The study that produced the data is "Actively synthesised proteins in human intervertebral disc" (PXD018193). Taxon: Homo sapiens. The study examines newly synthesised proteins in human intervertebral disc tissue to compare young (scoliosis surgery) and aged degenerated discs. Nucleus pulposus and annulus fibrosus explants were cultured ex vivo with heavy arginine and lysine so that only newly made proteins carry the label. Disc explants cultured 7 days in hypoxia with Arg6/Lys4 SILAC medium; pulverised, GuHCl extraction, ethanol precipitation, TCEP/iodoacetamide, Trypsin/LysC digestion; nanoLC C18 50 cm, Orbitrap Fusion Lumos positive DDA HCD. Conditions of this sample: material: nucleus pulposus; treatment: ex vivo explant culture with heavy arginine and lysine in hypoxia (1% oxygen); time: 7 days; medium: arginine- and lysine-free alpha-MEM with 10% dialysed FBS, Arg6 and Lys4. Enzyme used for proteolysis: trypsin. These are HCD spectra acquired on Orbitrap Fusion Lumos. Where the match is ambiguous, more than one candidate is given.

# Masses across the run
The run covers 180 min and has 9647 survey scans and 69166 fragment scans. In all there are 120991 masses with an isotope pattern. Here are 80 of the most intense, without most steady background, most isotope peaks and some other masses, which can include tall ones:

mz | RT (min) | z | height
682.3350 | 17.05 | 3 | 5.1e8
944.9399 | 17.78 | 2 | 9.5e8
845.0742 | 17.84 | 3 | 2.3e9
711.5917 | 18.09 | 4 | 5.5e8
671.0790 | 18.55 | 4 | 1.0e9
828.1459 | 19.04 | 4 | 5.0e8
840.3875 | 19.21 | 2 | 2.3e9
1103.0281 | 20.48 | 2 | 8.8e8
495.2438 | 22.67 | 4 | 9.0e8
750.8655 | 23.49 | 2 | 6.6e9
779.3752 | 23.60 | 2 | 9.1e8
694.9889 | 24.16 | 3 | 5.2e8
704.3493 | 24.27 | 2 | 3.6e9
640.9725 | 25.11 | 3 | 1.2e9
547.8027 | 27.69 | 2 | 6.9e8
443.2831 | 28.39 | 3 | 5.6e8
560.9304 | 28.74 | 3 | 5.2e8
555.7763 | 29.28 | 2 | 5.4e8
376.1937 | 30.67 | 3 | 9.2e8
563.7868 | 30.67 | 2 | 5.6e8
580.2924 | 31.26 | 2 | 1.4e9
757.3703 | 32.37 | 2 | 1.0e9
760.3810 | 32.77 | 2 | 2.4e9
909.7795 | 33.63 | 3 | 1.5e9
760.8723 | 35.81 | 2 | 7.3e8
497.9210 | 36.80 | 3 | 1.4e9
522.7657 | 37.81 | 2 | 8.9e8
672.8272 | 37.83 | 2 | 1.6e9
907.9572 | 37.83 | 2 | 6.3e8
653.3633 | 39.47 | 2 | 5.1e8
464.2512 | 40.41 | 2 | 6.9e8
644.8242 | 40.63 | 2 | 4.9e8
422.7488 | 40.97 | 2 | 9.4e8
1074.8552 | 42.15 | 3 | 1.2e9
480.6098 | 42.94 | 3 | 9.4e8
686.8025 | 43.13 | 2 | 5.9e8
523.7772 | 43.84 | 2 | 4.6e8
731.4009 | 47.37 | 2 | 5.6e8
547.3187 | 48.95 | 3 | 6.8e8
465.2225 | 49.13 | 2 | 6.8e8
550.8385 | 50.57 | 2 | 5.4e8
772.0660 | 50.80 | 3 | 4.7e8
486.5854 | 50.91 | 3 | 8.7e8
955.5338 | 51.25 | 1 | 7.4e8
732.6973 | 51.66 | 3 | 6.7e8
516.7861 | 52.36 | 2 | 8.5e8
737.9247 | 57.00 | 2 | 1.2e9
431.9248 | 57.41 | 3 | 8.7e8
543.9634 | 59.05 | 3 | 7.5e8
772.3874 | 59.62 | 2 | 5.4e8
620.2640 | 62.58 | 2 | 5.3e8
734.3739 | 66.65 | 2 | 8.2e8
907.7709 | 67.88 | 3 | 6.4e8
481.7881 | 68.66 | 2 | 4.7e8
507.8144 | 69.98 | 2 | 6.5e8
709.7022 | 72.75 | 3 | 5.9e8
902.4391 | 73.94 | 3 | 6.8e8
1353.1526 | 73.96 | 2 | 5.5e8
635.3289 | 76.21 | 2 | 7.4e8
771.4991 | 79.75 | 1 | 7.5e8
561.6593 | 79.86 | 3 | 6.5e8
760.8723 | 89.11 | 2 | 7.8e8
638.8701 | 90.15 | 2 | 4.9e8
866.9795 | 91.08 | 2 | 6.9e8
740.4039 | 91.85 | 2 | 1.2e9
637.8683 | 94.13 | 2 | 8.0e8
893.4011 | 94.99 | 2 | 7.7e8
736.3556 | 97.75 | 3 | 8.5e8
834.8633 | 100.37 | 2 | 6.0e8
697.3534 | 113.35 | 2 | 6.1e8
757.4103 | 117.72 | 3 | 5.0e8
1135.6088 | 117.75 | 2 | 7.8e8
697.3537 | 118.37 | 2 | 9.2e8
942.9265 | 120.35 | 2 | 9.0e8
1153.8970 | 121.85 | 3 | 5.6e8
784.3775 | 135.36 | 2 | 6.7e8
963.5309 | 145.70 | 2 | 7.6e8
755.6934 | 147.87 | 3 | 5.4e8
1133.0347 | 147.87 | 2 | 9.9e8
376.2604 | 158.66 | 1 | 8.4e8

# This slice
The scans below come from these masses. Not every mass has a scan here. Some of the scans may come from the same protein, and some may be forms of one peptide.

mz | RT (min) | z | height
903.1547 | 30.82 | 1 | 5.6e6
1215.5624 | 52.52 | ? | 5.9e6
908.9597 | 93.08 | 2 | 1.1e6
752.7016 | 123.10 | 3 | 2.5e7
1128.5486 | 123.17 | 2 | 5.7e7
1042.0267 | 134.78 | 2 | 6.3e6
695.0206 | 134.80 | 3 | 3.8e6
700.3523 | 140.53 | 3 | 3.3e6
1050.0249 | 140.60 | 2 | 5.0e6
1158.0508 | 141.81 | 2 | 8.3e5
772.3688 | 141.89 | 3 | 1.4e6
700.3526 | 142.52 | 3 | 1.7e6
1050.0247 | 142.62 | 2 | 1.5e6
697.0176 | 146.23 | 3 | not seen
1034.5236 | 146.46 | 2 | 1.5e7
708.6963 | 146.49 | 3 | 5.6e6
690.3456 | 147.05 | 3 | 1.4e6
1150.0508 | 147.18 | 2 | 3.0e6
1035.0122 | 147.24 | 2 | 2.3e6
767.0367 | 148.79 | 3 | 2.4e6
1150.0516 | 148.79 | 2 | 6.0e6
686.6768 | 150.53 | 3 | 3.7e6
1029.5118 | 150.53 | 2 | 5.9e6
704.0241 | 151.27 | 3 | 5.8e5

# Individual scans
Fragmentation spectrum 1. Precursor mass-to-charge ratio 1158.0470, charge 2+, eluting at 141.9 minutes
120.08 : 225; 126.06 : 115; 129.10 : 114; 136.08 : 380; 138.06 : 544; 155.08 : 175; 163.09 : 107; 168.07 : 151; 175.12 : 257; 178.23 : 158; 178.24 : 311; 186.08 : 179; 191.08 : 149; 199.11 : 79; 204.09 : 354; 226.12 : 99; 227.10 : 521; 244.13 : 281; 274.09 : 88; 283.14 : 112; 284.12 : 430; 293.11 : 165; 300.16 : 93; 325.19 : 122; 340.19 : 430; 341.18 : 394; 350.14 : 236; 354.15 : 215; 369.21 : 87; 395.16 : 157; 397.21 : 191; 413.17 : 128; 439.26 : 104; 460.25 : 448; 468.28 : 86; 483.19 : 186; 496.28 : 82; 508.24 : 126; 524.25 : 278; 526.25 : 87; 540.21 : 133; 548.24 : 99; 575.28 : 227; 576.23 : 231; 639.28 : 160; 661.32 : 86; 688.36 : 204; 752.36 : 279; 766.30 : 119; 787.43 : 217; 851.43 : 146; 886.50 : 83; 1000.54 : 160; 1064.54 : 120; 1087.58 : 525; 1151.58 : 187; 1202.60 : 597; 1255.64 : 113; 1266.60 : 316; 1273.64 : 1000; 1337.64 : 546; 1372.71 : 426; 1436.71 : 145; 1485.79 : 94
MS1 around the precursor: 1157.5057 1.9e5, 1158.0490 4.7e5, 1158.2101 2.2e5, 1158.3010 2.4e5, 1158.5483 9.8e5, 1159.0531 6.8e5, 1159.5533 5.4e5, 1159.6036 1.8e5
Possible peptides:
1. [Carbamyl]-FYEGPELVADSNVVLDTTM[Oxidation]R, 0.90
Ions assigned: 120.08 (imm F), 136.08 (imm Y), 163.09 (a1), 175.12 (y1), 191.08 (b1), 284.12 (int EGP), 340.19 (int PEL), 350.14 (int YEG), 354.15 (b2), 397.21 (int GPEL), 413.17 (int EGPE), 439.26 (int PELV), 460.25 (y4-CH4SO), 483.19 (b3), 524.25 (y4), 540.21 (b4), 575.28 (y5-CH4SO), 639.28 (y5), 688.36 (y6-CH4SO), 752.36 (y6), 766.30 (b6), 787.43 (y7-CH4SO), 851.43 (y7), 886.50 (y8-CH4SO), 1000.54 (y9-CH4SO), 1064.54 (y9), 1087.58 (y10-CH4SO), 1151.58 (y10), 1202.60 (y11-CH4SO), 1266.60 (y11), 1273.64 (y12-CH4SO), 1337.64 (y12), 1372.71 (y13-CH4SO), 1436.71 (y13), 1485.79 (y14-CH4SO)

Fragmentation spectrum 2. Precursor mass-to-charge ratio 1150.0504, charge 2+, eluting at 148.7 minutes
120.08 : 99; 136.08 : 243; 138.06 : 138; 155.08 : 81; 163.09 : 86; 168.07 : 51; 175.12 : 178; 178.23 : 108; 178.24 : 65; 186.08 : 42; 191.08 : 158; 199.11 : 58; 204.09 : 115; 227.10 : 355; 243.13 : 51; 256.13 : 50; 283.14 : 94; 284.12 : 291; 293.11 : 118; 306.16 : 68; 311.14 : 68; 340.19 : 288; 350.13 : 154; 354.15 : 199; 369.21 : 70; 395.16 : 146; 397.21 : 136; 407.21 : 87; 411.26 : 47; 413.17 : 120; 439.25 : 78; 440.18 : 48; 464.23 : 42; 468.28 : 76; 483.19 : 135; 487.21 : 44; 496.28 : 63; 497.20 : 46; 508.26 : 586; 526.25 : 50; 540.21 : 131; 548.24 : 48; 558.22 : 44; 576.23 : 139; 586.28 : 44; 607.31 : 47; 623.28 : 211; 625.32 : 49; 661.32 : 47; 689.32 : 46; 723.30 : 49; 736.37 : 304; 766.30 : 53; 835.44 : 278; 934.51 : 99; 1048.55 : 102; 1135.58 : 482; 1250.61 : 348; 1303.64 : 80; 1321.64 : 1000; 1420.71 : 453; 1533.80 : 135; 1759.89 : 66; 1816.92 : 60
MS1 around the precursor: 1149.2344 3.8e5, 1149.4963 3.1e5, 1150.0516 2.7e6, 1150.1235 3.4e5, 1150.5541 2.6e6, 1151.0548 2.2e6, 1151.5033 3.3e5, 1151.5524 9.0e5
Relative to scan 1, this peptide measures about 15.99 Da lighter. The peaks in common include that scan's b1, b2, b3, b4, b6 and y1. Shifted by that mass: scan 1's y4 to 508.26, y5 to 623.28, y6 to 736.37, y7 to 835.44, y9 to 1048.55.
Possible peptides:
1. [Carbamyl]-FYEGPELVADSNVVLDTTMR, 0.90
Ions assigned: 120.08 (imm F), 136.08 (imm Y), 155.08 (int GP), 163.09 (a1), 175.12 (y1), 191.08 (b1), 199.11 (int PE-CO), 227.10 (int PE), 243.13 (int EL), 284.12 (int EGP), 293.11 (int YE), 306.16 (y2), 340.19 (int PEL), 350.13 (int YEG), 354.15 (b2), 397.21 (int GPEL), 407.21 (y3), 413.17 (int EGPE), 439.25 (int PELV), 483.19 (b3), 508.26 (y4), 540.21 (b4), 623.28 (y5), 625.32 (int PELVAD), 661.32 (y12++), 736.37 (y6), 766.30 (b6), 835.44 (y7), 934.51 (y8), 1048.55 (y9), 1135.58 (y10), 1250.61 (y11), 1303.64 (y12-H2O), 1321.64 (y12), 1420.71 (y13), 1533.80 (y14), 1759.89 (y16), 1816.92 (y17)

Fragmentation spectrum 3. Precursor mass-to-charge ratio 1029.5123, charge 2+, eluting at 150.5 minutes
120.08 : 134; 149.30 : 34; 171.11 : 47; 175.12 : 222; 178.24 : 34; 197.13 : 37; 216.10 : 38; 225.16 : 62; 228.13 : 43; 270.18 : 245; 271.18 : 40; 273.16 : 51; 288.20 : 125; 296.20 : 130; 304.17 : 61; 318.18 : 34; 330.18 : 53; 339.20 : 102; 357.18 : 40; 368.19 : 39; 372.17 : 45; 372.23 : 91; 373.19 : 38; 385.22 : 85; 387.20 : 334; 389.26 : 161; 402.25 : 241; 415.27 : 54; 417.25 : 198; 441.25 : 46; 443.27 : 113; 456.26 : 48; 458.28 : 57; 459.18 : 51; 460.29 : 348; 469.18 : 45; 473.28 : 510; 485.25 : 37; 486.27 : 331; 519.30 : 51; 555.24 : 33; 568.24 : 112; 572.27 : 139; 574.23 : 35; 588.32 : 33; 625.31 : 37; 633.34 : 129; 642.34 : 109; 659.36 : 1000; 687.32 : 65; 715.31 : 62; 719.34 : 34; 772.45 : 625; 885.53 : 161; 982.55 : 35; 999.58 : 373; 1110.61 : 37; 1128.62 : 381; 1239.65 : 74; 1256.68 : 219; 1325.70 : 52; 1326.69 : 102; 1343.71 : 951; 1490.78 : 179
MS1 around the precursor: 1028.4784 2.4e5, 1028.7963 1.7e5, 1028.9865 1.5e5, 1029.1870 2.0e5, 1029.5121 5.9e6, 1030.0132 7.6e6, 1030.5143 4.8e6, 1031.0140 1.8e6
Possible peptides:
1. LGVFC[Trioxidation]FSQENIIWANLR, 0.90
Ions assigned: 120.08 (imm F), 171.11 (b2), 175.12 (y1), 216.10 (int SQ), 228.13 (int NI), 270.18 (b3), 271.18 (y2-NH3), 288.20 (y2), 304.17 (int GVF), 357.18 (int ENI), 385.22 (y3-NH3), 389.26 (a4), 402.25 (y3), 417.25 (b4), 456.26 (y4-NH3), 459.18 (int SQEN), 473.28 (y4), 485.25 (int IWAN), 568.24 (b5), 642.34 (y5-NH3), 659.36 (y5), 687.32 (a6), 715.31 (b6), 772.45 (y6), 885.53 (y7), 982.55 (y8-NH3), 999.58 (y8), 1110.61 (y9-H2O), 1128.62 (y9), 1239.65 (y10-NH3), 1256.68 (y10), 1325.70 (y11-H2O), 1326.69 (y11-NH3), 1343.71 (y11), 1490.78 (y12)

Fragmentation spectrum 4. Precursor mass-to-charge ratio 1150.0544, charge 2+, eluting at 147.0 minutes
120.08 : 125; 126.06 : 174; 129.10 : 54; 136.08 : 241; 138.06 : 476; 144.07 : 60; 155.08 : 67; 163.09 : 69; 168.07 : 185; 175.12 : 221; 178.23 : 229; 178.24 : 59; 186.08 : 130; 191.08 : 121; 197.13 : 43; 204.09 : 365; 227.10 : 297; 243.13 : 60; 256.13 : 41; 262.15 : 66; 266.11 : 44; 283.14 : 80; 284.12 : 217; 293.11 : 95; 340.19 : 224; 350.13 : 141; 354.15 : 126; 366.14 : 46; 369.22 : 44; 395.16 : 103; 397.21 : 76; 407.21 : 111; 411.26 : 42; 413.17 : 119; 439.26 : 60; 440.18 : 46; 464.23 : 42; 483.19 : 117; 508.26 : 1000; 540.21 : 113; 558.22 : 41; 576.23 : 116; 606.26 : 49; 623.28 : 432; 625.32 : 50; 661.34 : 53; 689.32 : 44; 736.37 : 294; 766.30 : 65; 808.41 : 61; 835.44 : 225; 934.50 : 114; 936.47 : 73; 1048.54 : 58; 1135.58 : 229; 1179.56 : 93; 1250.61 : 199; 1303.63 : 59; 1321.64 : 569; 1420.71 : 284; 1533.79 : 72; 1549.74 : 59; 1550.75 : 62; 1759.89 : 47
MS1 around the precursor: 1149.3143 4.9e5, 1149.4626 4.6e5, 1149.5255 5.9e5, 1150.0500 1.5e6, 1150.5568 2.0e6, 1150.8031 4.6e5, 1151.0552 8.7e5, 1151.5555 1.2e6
The same precursor as scan 2, but 2 min earlier. Recurring here: that scan's y8, y9, y10, y11, y12, y13, y14 and y16.
Possible peptides:
1. [Carbamyl]-FYEGPELVADSNVVLDTTMR, 0.90
Ions assigned: 120.08 (imm F), 136.08 (imm Y), 155.08 (int GP), 163.09 (a1), 175.12 (y1), 191.08 (b1), 227.10 (int PE), 243.13 (int EL), 266.11 (int EGP-H2O), 284.12 (int EGP), 293.11 (int YE), 340.19 (int PEL), 350.13 (int YEG), 354.15 (b2), 397.21 (int GPEL), 407.21 (y3), 413.17 (int EGPE), 439.26 (int PELV), 483.19 (b3), 508.26 (y4), 540.21 (b4), 606.26 (y5-NH3), 623.28 (y5), 625.32 (int PELVAD), 736.37 (y6), 766.30 (b6), 835.44 (y7), 934.50 (y8), 1048.54 (y9), 1135.58 (y10), 1250.61 (y11), 1303.63 (y12-H2O), 1321.64 (y12), 1420.71 (y13), 1533.79 (y14), 1759.89 (y16)

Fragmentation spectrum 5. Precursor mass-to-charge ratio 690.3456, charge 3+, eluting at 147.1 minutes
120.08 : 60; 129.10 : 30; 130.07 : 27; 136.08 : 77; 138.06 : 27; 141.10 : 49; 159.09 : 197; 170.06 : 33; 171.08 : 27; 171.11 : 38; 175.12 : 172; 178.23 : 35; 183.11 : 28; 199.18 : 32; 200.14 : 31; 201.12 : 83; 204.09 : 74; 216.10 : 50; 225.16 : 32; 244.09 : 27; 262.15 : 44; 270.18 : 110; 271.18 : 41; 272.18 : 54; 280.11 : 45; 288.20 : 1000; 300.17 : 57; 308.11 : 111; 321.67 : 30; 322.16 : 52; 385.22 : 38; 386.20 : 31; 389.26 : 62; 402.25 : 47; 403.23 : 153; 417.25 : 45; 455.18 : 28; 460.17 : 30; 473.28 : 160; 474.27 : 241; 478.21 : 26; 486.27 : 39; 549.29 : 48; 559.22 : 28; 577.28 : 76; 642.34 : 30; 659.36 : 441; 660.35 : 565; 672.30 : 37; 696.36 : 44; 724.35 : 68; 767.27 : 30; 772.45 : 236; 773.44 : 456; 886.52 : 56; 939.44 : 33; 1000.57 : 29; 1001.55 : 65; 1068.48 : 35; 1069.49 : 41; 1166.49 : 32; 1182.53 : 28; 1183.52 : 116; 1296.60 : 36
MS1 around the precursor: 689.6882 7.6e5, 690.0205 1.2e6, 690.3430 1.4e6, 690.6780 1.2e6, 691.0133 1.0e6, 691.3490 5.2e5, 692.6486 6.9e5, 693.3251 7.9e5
Compared with scan 3, this peptide measures about 11.00 Da heavier. The peaks in common include that scan's b2, b3, b4, y1 and y2.
Possible peptides:
1. LGVFC[Carbamidomethyl]FSQEN[Deamidated]IIWAN[Deamidated]LR, 0.98
Ions assigned: 120.08 (imm F), 159.09 (imm W), 171.11 (b2), 175.12 (y1), 216.10 (int SQ), 270.18 (b3), 271.18 (y2-NH3), 272.18 (int IW-CO), 280.11 (int FC[Carbamidomethyl]-CO), 288.20 (y2), 300.17 (int IW), 308.11 (int FC[Carbamidomethyl]), 322.16 (y5-NH3++), 385.22 (y3-H2O), 386.20 (y3-NH3), 389.26 (a4), 403.23 (y3), 417.25 (b4), 455.18 (int FC[Carbamidomethyl]F), 460.17 (int SQEN[Deamidated]), 474.27 (y4), 549.29 (a5), 577.28 (b5), 660.35 (y5), 696.36 (a6), 724.35 (b6), 773.44 (y6), 886.52 (y7), 939.44 (b8), 1001.55 (y8), 1068.48 (b9), 1069.49 (b9 M+1), 1166.49 (b10-NH3), 1183.52 (b10), 1296.60 (b11)

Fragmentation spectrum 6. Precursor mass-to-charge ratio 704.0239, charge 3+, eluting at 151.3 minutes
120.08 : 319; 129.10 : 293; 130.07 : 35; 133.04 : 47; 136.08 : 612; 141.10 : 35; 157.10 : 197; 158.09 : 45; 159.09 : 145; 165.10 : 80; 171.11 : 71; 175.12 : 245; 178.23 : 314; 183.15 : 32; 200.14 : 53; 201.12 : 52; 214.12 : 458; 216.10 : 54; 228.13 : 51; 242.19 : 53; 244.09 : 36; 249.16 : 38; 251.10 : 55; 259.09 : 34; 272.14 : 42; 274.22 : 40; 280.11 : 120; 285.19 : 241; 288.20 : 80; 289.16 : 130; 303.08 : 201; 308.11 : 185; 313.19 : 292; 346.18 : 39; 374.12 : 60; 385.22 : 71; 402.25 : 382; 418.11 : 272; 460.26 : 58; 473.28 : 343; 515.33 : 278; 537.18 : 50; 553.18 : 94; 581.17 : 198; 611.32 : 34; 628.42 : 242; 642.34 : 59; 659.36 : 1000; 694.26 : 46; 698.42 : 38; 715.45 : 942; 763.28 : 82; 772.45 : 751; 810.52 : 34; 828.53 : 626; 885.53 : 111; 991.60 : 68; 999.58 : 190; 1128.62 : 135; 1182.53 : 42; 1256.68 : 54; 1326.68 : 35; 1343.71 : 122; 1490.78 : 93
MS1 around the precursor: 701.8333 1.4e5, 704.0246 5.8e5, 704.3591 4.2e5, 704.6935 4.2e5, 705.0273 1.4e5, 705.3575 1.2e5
Compared with scan 3, the neutral mass is about 52.04 Da heavier. Recurring here: that scan's y5, y6, y7, y8, y9, y10, y11 and y12.
Possible peptides:
1. [Carbamyl]-LGVFC[Carbamidomethyl]FSQENIIWANLR, 0.85
Ions assigned: 120.08 (imm F), 129.10 (a1), 133.04 (imm C(cam)), 157.10 (b1), 158.09 (y1-NH3), 159.09 (imm W), 175.12 (y1), 200.14 (int NI-CO), 214.12 (b2), 216.10 (int SQ), 228.13 (int NI), 244.09 (int EN), 280.11 (int FC[Carbamidomethyl]-CO), 285.19 (a3), 288.20 (y2), 308.11 (int FC[Carbamidomethyl]), 313.19 (b3), 385.22 (y3-NH3), 402.25 (y3), 460.26 (b4), 473.28 (y4), 642.34 (y5-NH3), 659.36 (y5), 772.45 (y6), 885.53 (y7), 999.58 (y8), 1128.62 (y9), 1256.68 (y10), 1326.68 (y11-NH3), 1343.71 (y11), 1490.78 (y12)

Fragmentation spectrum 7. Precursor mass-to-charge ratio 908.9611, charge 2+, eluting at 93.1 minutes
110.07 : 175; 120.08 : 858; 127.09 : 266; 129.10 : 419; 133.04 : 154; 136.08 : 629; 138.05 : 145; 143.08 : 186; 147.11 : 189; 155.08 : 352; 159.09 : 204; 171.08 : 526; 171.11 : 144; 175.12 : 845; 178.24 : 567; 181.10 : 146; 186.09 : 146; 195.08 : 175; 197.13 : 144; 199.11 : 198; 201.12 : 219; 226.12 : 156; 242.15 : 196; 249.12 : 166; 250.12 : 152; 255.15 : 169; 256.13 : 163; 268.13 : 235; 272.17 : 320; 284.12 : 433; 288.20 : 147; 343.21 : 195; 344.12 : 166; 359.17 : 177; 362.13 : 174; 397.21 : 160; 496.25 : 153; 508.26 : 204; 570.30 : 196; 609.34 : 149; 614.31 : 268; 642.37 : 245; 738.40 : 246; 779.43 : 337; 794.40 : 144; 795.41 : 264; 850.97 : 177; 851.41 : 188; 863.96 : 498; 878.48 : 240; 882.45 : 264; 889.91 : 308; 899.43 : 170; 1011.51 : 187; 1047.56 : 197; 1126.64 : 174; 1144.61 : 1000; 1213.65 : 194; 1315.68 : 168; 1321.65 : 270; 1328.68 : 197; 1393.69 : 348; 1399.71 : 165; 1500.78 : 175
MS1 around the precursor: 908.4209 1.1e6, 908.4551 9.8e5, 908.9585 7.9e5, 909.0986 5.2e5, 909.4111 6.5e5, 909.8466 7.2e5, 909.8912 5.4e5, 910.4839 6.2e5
Possible peptides:
1. GPELVADSNVVLDTTMR, 0.50
Ions assigned: 127.09 (a2), 155.08 (b2), 175.12 (y1), 256.13 (a3), 284.12 (b3), 397.21 (b4), 508.26 (y4), 1321.65 (y12), 1393.69 (b14-NH3)

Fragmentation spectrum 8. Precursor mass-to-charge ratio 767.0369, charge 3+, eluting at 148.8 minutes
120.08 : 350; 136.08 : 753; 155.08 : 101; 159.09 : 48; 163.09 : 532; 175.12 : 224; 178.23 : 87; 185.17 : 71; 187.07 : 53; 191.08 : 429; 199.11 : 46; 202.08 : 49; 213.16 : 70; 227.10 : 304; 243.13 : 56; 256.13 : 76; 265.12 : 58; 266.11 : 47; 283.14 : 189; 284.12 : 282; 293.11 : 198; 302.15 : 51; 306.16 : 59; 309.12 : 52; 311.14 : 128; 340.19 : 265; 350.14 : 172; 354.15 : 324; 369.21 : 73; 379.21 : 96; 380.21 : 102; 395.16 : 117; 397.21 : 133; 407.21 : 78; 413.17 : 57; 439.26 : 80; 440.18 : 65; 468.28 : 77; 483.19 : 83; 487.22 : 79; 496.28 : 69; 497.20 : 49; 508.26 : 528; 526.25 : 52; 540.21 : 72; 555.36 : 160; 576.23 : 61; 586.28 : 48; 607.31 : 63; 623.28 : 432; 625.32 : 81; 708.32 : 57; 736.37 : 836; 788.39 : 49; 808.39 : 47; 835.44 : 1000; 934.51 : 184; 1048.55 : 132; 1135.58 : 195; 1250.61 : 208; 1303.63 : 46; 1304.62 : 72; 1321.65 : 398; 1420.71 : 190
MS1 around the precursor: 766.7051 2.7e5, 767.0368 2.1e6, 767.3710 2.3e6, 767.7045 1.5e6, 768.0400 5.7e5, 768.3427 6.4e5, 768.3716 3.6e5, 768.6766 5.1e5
Same neutral mass as scan 2, at another charge and at about the same time. The peaks in common include scan 2's y6, y7, y8, y9, y10, y11, y12 and y13.
Possible peptides:
1. [Carbamyl]-FYEGPELVADSNVVLDTTMR, 0.85
Ions assigned: 120.08 (imm F), 136.08 (imm Y), 155.08 (int GP), 163.09 (a1), 175.12 (y1), 185.17 (int LV-CO), 187.07 (int EG), 191.08 (b1), 199.11 (int PE-CO), 202.08 (int SN), 213.16 (int LV), 227.10 (int PE), 243.13 (int EL), 265.12 (int YE-CO), 266.11 (int EGP-H2O), 284.12 (int EGP), 293.11 (int YE), 306.16 (y2), 340.19 (int PEL), 350.14 (int YEG), 354.15 (b2), 397.21 (int GPEL), 407.21 (y3), 413.17 (int EGPE), 439.26 (int PELV), 483.19 (b3), 508.26 (y4), 540.21 (b4), 623.28 (y5), 625.32 (int PELVAD), 736.37 (y6), 835.44 (y7), 934.51 (y8), 1048.55 (y9), 1135.58 (y10), 1250.61 (y11), 1303.63 (y12-H2O), 1304.62 (y12-NH3), 1321.65 (y12), 1420.71 (y13)

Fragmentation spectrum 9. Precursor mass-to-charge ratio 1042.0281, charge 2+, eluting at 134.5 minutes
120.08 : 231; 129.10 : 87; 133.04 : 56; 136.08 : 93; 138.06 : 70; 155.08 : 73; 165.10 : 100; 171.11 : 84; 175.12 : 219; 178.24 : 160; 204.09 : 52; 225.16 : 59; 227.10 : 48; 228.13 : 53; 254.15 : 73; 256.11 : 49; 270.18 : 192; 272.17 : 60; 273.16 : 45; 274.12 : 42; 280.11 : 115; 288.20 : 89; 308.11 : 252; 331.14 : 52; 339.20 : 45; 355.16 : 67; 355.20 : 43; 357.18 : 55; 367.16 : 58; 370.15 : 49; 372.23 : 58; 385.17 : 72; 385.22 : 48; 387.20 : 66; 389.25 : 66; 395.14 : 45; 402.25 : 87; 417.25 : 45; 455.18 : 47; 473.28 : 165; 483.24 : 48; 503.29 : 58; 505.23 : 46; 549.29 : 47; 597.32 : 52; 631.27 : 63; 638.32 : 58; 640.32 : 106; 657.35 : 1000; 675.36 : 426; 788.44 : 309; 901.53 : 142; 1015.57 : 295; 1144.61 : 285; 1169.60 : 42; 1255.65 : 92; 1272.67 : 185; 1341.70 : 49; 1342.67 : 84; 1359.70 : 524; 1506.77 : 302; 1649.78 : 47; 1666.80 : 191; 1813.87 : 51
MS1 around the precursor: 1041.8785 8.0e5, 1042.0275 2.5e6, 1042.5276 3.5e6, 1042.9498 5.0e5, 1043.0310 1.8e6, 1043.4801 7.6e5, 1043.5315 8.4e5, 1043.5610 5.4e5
Against scan 5, the neutral mass is about 14.03 Da heavier. Shared peaks include scan 5's b2, b3, b4, y1 and y2. Moved by the same mass: that scan's y8 to 1015.57.
Possible peptides:
1. LGVFC[Carbamidomethyl]FSQENIIW[Oxidation]ANLR, 0.90
Ions assigned: 120.08 (imm F), 133.04 (imm C(cam)), 171.11 (b2), 175.12 (y1), 228.13 (int NI), 270.18 (b3), 274.12 (int W[Oxidation]A), 280.11 (int FC[Carbamidomethyl]-CO), 288.20 (y2), 308.11 (int FC[Carbamidomethyl]), 357.18 (int ENI), 385.22 (y3-NH3), 387.20 (int IW[Oxidation]A), 389.25 (a4), 395.14 (int C[Carbamidomethyl]FS), 402.25 (y3), 417.25 (b4), 455.18 (int FC[Carbamidomethyl]F), 473.28 (y4), 675.36 (y5), 788.44 (y6), 901.53 (y7), 1015.57 (y8), 1144.61 (y9), 1255.65 (y10-NH3), 1272.67 (y10), 1341.70 (y11-H2O), 1342.67 (y11-NH3), 1359.70 (y11), 1506.77 (y12), 1649.78 (y13-NH3), 1666.80 (y13), 1813.87 (y14)

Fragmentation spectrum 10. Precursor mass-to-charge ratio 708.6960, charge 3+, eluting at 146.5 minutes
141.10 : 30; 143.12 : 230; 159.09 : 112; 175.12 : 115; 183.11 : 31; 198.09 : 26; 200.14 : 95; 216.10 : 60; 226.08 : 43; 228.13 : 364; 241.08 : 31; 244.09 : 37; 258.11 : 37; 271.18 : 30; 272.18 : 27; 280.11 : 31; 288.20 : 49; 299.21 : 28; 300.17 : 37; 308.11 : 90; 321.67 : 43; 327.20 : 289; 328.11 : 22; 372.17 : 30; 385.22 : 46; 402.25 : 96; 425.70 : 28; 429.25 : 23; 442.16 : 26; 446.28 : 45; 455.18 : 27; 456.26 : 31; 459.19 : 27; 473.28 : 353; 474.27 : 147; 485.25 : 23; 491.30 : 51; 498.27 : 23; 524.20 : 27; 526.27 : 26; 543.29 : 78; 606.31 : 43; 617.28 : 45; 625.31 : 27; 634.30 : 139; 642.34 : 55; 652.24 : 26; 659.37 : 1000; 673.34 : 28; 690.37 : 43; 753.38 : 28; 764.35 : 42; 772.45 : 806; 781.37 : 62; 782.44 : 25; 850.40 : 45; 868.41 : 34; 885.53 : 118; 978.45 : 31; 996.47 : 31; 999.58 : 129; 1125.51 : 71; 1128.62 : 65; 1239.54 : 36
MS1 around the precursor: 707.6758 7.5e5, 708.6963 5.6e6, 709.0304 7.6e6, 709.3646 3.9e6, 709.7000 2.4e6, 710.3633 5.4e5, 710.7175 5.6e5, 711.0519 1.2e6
Compared with scan 6, this peptide measures about 14.02 Da heavier. The peaks in common include scan 6's y2, y3, y4, y5, y6, y7, y8 and y9. Moved by the same mass: that scan's b2 to 228.13, b3 to 327.20, b4 to 474.27.
Possible peptides:
1. [Carbamidomethyl]-LGVFC[Carbamidomethyl]FSQENIIWANLR, 0.70
Ions assigned: 143.12 (a1), 159.09 (imm W), 175.12 (y1), 198.09 (int SQ-H2O), 200.14 (a2), 216.10 (int SQ), 226.08 (int EN-H2O), 228.13 (b2), 244.09 (int EN), 258.11 (int QE), 271.18 (y2-NH3), 272.18 (int IW-CO), 280.11 (int FC[Carbamidomethyl]-CO), 288.20 (y2), 299.21 (a3), 300.17 (int IW), 308.11 (int FC[Carbamidomethyl]), 321.67 (y5-NH3++), 327.20 (b3), 372.17 (int WAN), 385.22 (y3-NH3), 402.25 (y3), 446.28 (a4), 455.18 (int FC[Carbamidomethyl]F), 456.26 (b4-H2O), 459.19 (int SQEN), 473.28 (y4), 474.27 (b4), 485.25 (int IWAN), 606.31 (a5), 634.30 (b5), 642.34 (y5-NH3), 659.37 (y5), 753.38 (a6), 772.45 (y6), 781.37 (b6), 850.40 (b7-H2O), 868.41 (b7), 885.53 (y7), 978.45 (b8-H2O), 996.47 (b8), 999.58 (y8), 1125.51 (b9), 1128.62 (y9), 1239.54 (b10)

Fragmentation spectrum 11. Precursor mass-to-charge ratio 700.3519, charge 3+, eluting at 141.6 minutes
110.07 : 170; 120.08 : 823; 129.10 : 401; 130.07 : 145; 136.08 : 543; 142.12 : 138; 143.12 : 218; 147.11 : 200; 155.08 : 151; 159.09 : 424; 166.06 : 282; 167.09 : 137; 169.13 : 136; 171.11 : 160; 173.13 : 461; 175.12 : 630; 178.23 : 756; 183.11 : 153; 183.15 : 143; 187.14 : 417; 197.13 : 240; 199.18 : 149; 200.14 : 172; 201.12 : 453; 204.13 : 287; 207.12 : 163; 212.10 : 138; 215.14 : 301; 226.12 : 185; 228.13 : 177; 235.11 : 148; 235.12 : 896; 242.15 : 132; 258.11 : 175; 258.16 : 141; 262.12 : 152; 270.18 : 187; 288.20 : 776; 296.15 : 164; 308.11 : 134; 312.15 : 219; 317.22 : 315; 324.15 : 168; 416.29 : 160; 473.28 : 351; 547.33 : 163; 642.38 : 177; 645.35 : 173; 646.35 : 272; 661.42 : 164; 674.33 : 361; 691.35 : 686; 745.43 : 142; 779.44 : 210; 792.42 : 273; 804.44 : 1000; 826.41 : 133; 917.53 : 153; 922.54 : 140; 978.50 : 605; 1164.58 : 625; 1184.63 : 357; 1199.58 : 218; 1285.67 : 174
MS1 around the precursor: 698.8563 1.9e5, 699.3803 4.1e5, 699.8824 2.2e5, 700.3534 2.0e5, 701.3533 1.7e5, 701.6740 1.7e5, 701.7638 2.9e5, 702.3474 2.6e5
Against scan 6, this peptide measures about 11.02 Da lighter. Shared peaks include that scan's y1, y2 and y4.
Possible peptides:
1. LGVFC[Carbamidomethyl]FSQENIIW[Dioxidation]ANLR, 0.90
Ions assigned: 120.08 (imm F), 143.12 (a2), 159.09 (imm W), 171.11 (b2), 175.12 (y1), 270.18 (b3), 288.20 (y2), 473.28 (y4), 674.33 (y5-NH3), 691.35 (y5), 804.44 (y6), 917.53 (y7)

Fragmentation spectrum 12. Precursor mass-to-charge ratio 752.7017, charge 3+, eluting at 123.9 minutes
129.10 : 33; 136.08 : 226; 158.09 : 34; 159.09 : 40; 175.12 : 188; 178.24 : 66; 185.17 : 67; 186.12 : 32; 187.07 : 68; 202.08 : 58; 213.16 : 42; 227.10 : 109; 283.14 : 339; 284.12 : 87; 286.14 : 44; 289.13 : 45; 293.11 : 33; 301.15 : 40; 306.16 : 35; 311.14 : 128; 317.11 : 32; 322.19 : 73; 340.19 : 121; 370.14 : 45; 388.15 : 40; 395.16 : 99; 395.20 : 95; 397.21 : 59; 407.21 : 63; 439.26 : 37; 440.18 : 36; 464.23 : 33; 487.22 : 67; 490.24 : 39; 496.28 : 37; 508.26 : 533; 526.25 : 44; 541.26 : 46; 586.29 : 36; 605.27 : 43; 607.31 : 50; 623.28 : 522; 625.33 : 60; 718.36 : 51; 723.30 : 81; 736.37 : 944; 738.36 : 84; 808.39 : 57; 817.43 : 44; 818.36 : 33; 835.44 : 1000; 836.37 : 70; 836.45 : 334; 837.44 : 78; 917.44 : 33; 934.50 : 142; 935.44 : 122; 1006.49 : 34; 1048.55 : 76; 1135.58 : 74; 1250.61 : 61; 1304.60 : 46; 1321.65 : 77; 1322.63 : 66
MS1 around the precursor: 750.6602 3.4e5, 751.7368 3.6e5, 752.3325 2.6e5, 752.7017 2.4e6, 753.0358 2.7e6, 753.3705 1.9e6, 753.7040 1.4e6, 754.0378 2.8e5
Against scan 2, the neutral mass is about 43.00 Da lighter. Recurring here: that scan's y5, y6, y7, y8, y9, y10, y11 and y12. Shifted by that mass: that scan's b2 to 311.14, b3 to 440.18, b6 to 723.30.
Possible peptides:
1. FYEGPELVADSNVVLDTTMR, 0.99
Ions assigned: 136.08 (imm Y), 158.09 (y1-NH3), 175.12 (y1), 185.17 (int LV-CO), 187.07 (int EG), 202.08 (int SN), 213.16 (int LV), 227.10 (int PE), 283.14 (a2), 284.12 (int EGP), 286.14 (int VAD), 289.13 (y2-NH3), 293.11 (int YE), 301.15 (int SNV), 306.16 (y2), 311.14 (b2), 317.11 (int DSN), 340.19 (int PEL), 388.15 (int ADSN), 397.21 (int GPEL), 407.21 (y3), 439.26 (int PELV), 440.18 (b3), 508.26 (y4), 605.27 (y5-H2O), 623.28 (y5), 718.36 (y6-H2O), 723.30 (b6), 736.37 (y6), 817.43 (y7-H2O), 835.44 (y7), 917.44 (b8-H2O), 934.50 (y8), 1006.49 (b9), 1048.55 (y9), 1135.58 (y10), 1250.61 (y11), 1321.65 (y12)

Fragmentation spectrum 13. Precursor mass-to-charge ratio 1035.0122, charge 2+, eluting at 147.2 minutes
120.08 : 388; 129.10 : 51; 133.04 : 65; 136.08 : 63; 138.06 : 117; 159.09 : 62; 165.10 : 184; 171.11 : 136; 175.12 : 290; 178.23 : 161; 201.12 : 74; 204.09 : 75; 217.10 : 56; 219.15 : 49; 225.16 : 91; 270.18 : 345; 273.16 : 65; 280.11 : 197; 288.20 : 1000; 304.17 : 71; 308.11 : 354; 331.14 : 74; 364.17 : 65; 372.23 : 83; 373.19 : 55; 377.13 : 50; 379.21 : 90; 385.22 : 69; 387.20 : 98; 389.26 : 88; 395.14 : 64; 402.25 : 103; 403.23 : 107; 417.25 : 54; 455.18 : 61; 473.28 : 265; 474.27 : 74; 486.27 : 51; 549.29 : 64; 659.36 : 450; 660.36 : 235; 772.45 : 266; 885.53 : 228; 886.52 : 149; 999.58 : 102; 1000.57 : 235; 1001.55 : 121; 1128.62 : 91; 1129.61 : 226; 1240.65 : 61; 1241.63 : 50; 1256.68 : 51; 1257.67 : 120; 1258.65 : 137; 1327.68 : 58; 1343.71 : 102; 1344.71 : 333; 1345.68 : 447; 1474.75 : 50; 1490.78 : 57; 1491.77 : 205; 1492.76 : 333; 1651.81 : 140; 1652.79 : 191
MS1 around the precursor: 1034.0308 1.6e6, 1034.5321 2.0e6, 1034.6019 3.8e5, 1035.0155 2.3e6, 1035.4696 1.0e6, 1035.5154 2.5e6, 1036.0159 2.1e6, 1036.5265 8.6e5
The same neutral mass as scan 5, at another charge and at about the same time. A modification may sit on another residue here, which would move the fragments between the two sites. The peaks in common include scan 5's b2, b3, b4, y1 and y2.
Possible peptides:
1. LGVFC[Carbamidomethyl]FSQ[Deamidated]EN[Deamidated]IIWANLR, 0.98
Ions assigned: 120.08 (imm F), 133.04 (imm C(cam)), 159.09 (imm W), 171.11 (b2), 175.12 (y1), 270.18 (b3), 280.11 (int FC[Carbamidomethyl]-CO), 288.20 (y2), 304.17 (int GVF), 308.11 (int FC[Carbamidomethyl]), 377.13 (int C[Carbamidomethyl]FS-H2O), 385.22 (y3-NH3), 389.26 (a4), 395.14 (int C[Carbamidomethyl]FS), 402.25 (y3), 417.25 (b4), 455.18 (int FC[Carbamidomethyl]F), 473.28 (y4), 659.36 (y5), 772.45 (y6), 885.53 (y7), 1000.57 (y8), 1129.61 (y9), 1241.63 (y10-NH3), 1258.65 (y10), 1345.68 (y11), 1492.76 (y12), 1652.79 (y13)

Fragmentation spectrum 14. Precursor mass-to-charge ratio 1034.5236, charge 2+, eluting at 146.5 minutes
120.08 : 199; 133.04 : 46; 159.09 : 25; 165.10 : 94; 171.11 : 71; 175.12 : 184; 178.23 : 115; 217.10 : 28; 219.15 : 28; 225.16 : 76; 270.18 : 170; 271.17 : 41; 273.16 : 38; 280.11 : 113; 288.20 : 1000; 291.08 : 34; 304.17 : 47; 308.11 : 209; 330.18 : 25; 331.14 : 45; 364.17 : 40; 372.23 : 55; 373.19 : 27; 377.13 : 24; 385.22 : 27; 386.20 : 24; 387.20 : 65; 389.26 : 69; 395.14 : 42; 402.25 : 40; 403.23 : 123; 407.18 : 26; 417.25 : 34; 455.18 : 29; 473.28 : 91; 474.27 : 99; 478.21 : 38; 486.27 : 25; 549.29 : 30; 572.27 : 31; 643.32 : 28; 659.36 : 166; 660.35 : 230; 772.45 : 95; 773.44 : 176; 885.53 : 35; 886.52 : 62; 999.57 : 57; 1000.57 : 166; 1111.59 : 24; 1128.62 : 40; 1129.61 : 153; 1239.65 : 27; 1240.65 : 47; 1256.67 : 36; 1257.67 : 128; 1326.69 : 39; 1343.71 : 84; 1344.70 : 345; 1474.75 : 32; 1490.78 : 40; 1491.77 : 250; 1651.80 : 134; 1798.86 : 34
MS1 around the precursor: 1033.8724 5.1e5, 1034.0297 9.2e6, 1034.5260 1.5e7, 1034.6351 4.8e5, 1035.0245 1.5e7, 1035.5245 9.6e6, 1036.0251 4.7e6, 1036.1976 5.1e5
Against scan 13, this peptide measures about 0.98 Da lighter. Shared peaks include that scan's b2, b3, b4, y1, y2, y8 and y9. Shifted by that mass: scan 13's y10 to 1257.67, y11 to 1344.70, y12 to 1491.77, y13 to 1651.80.
Possible peptides:
1. LGVFC[Carbamidomethyl]FSQENIIWAN[Deamidated]LR, 0.98
Ions assigned: 120.08 (imm F), 133.04 (imm C(cam)), 159.09 (imm W), 171.11 (b2), 175.12 (y1), 270.18 (b3), 271.17 (y2-NH3), 280.11 (int FC[Carbamidomethyl]-CO), 288.20 (y2), 304.17 (int GVF), 308.11 (int FC[Carbamidomethyl]), 377.13 (int C[Carbamidomethyl]FS-H2O), 385.22 (y3-H2O), 386.20 (y3-NH3), 389.26 (a4), 395.14 (int C[Carbamidomethyl]FS), 403.23 (y3), 407.18 (int VFC[Carbamidomethyl]), 417.25 (b4), 455.18 (int FC[Carbamidomethyl]F), 474.27 (y4), 643.32 (y5-NH3), 660.35 (y5), 773.44 (y6), 886.52 (y7), 1000.57 (y8), 1111.59 (y9-H2O), 1129.61 (y9), 1239.65 (y10-H2O), 1240.65 (y10-NH3), 1257.67 (y10), 1326.69 (y11-H2O), 1344.70 (y11), 1474.75 (y12-NH3), 1491.77 (y12), 1651.80 (y13), 1798.86 (y14)

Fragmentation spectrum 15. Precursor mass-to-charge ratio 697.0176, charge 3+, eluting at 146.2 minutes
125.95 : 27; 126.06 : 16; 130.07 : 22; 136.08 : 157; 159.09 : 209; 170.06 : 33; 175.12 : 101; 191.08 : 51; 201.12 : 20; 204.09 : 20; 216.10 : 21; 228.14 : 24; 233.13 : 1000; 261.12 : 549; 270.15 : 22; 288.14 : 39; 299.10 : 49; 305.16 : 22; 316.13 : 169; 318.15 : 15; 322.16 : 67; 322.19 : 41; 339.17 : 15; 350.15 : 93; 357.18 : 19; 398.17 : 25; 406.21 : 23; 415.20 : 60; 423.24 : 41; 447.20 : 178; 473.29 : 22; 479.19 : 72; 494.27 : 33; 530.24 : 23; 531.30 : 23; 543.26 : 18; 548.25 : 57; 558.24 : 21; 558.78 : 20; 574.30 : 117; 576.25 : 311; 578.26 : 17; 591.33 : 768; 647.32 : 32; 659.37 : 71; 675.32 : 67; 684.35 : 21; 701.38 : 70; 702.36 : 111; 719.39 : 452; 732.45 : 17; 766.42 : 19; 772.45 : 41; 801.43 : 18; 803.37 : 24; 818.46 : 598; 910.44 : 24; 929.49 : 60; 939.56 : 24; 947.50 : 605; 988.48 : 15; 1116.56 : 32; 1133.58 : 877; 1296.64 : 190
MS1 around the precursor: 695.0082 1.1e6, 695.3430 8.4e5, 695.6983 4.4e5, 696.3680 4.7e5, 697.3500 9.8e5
Possible peptides:
1. LGVFC[Carbamidomethyl]FSQENIIWANLR + a sodium ion in place of a proton (+21.982 Da) (site open), 0.40
Ions assigned: 159.09 (imm W), 175.12 (y1), 473.29 (y4), 659.37 (y5), 772.45 (y6), 910.44 (y14++), 988.48 (y16++), 1133.58 (y9-NH3)

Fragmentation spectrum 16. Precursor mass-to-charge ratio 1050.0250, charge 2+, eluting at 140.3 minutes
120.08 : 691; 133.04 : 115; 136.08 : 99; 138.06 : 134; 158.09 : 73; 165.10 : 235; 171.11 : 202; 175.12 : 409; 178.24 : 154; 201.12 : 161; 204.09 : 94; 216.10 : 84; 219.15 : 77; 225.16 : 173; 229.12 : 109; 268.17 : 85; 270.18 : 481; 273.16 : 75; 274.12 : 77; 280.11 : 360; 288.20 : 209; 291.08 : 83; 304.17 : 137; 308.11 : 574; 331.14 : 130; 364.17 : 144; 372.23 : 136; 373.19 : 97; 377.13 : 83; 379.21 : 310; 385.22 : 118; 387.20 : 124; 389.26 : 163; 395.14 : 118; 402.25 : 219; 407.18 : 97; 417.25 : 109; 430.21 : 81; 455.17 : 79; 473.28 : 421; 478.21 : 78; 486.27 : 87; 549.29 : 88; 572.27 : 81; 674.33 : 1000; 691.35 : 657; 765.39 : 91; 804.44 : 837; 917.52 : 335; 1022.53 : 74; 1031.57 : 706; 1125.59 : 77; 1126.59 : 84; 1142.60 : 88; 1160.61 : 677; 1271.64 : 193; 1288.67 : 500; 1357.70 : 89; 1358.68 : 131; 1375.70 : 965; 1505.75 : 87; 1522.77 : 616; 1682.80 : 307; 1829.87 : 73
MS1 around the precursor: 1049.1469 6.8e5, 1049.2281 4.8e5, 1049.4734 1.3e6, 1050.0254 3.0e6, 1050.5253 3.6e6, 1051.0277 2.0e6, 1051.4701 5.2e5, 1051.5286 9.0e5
Same neutral mass as scan 11, at another charge. Recurring here: scan 11's b2, b3, y1, y2, y4, y5, y6 and y7.
Possible peptides:
1. LGVFC[Carbamidomethyl]FSQENIIW[Dioxidation]ANLR, 0.90
Ions assigned: 120.08 (imm F), 133.04 (imm C(cam)), 158.09 (y1-NH3), 171.11 (b2), 175.12 (y1), 216.10 (int SQ), 270.18 (b3), 280.11 (int FC[Carbamidomethyl]-CO), 288.20 (y2), 304.17 (int GVF), 308.11 (int FC[Carbamidomethyl]), 377.13 (int C[Carbamidomethyl]FS-H2O), 385.22 (y3-NH3), 389.26 (a4), 395.14 (int C[Carbamidomethyl]FS), 402.25 (y3), 407.18 (int VFC[Carbamidomethyl]), 417.25 (b4), 455.17 (int FC[Carbamidomethyl]F), 473.28 (y4), 674.33 (y5-NH3), 691.35 (y5), 804.44 (y6), 917.52 (y7), 1031.57 (y8), 1142.60 (y9-H2O), 1160.61 (y9), 1271.64 (y10-NH3), 1288.67 (y10), 1357.70 (y11-H2O), 1358.68 (y11-NH3), 1375.70 (y11), 1505.75 (y12-NH3), 1522.77 (y12), 1682.80 (y13), 1829.87 (y14)

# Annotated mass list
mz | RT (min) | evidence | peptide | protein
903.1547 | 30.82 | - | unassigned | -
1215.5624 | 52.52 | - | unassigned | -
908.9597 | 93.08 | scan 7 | GPELVADSNVVLDTTMR (only a guess) | COMP, if the peptide is right
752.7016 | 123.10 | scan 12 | FYEGPELVADSNVVLDTTMR | COMP
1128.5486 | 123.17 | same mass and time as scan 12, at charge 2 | FYEGPELVADSNVVLDTTMR | COMP
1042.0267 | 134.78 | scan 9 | LGVFC[Carbamidomethyl]FSQENIIW[Oxidation]ANLR | COMP
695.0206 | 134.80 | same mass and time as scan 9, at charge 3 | LGVFC[Carbamidomethyl]FSQENIIW[Oxidation]ANLR | COMP
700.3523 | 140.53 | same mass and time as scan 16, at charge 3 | LGVFC[Carbamidomethyl]FSQENIIW[Dioxidation]ANLR | COMP
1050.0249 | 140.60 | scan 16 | LGVFC[Carbamidomethyl]FSQENIIW[Dioxidation]ANLR | COMP
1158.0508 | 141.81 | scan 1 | [Carbamyl]-FYEGPELVADSNVVLDTTM[Oxidation]R | COMP
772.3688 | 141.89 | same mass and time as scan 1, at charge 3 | [Carbamyl]-FYEGPELVADSNVVLDTTM[Oxidation]R | COMP
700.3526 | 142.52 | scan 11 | LGVFC[Carbamidomethyl]FSQENIIW[Dioxidation]ANLR | COMP
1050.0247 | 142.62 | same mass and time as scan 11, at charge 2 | LGVFC[Carbamidomethyl]FSQENIIW[Dioxidation]ANLR | COMP
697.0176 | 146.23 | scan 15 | LGVFC[Carbamidomethyl]FSQENIIWANLR + a sodium ion in place of a proton (+21.982 Da) (site open) (only a guess) | COMP, if the peptide is right
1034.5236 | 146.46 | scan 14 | LGVFC[Carbamidomethyl]FSQENIIWAN[Deamidated]LR | COMP
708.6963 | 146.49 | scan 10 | [Carbamidomethyl]-LGVFC[Carbamidomethyl]FSQENIIWANLR (uncertain) | COMP, if the peptide is right
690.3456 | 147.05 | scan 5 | LGVFC[Carbamidomethyl]FSQEN[Deamidated]IIWAN[Deamidated]LR | COMP
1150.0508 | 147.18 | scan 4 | [Carbamyl]-FYEGPELVADSNVVLDTTMR | COMP
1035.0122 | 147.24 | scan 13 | LGVFC[Carbamidomethyl]FSQ[Deamidated]EN[Deamidated]IIWANLR | COMP
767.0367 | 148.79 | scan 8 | [Carbamyl]-FYEGPELVADSNVVLDTTMR | COMP
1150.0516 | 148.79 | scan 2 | [Carbamyl]-FYEGPELVADSNVVLDTTMR | COMP
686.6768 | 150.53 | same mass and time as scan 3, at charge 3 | LGVFC[Trioxidation]FSQENIIWANLR | COMP
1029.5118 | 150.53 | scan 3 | LGVFC[Trioxidation]FSQENIIWANLR | COMP
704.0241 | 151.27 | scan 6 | [Carbamyl]-LGVFC[Carbamidomethyl]FSQENIIWANLR | COMP

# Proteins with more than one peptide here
- Scans 1, 2, 3, 4, 5, 6, 8, 9, 11, 12, 13, 14 and 16: 2 peptides of Cartilage oligomeric matrix protein (COMP, P49747). These scans cover residues 699-718 and 722-738 of its 757 residues. Scans 7, 10 and 15 may belong here too.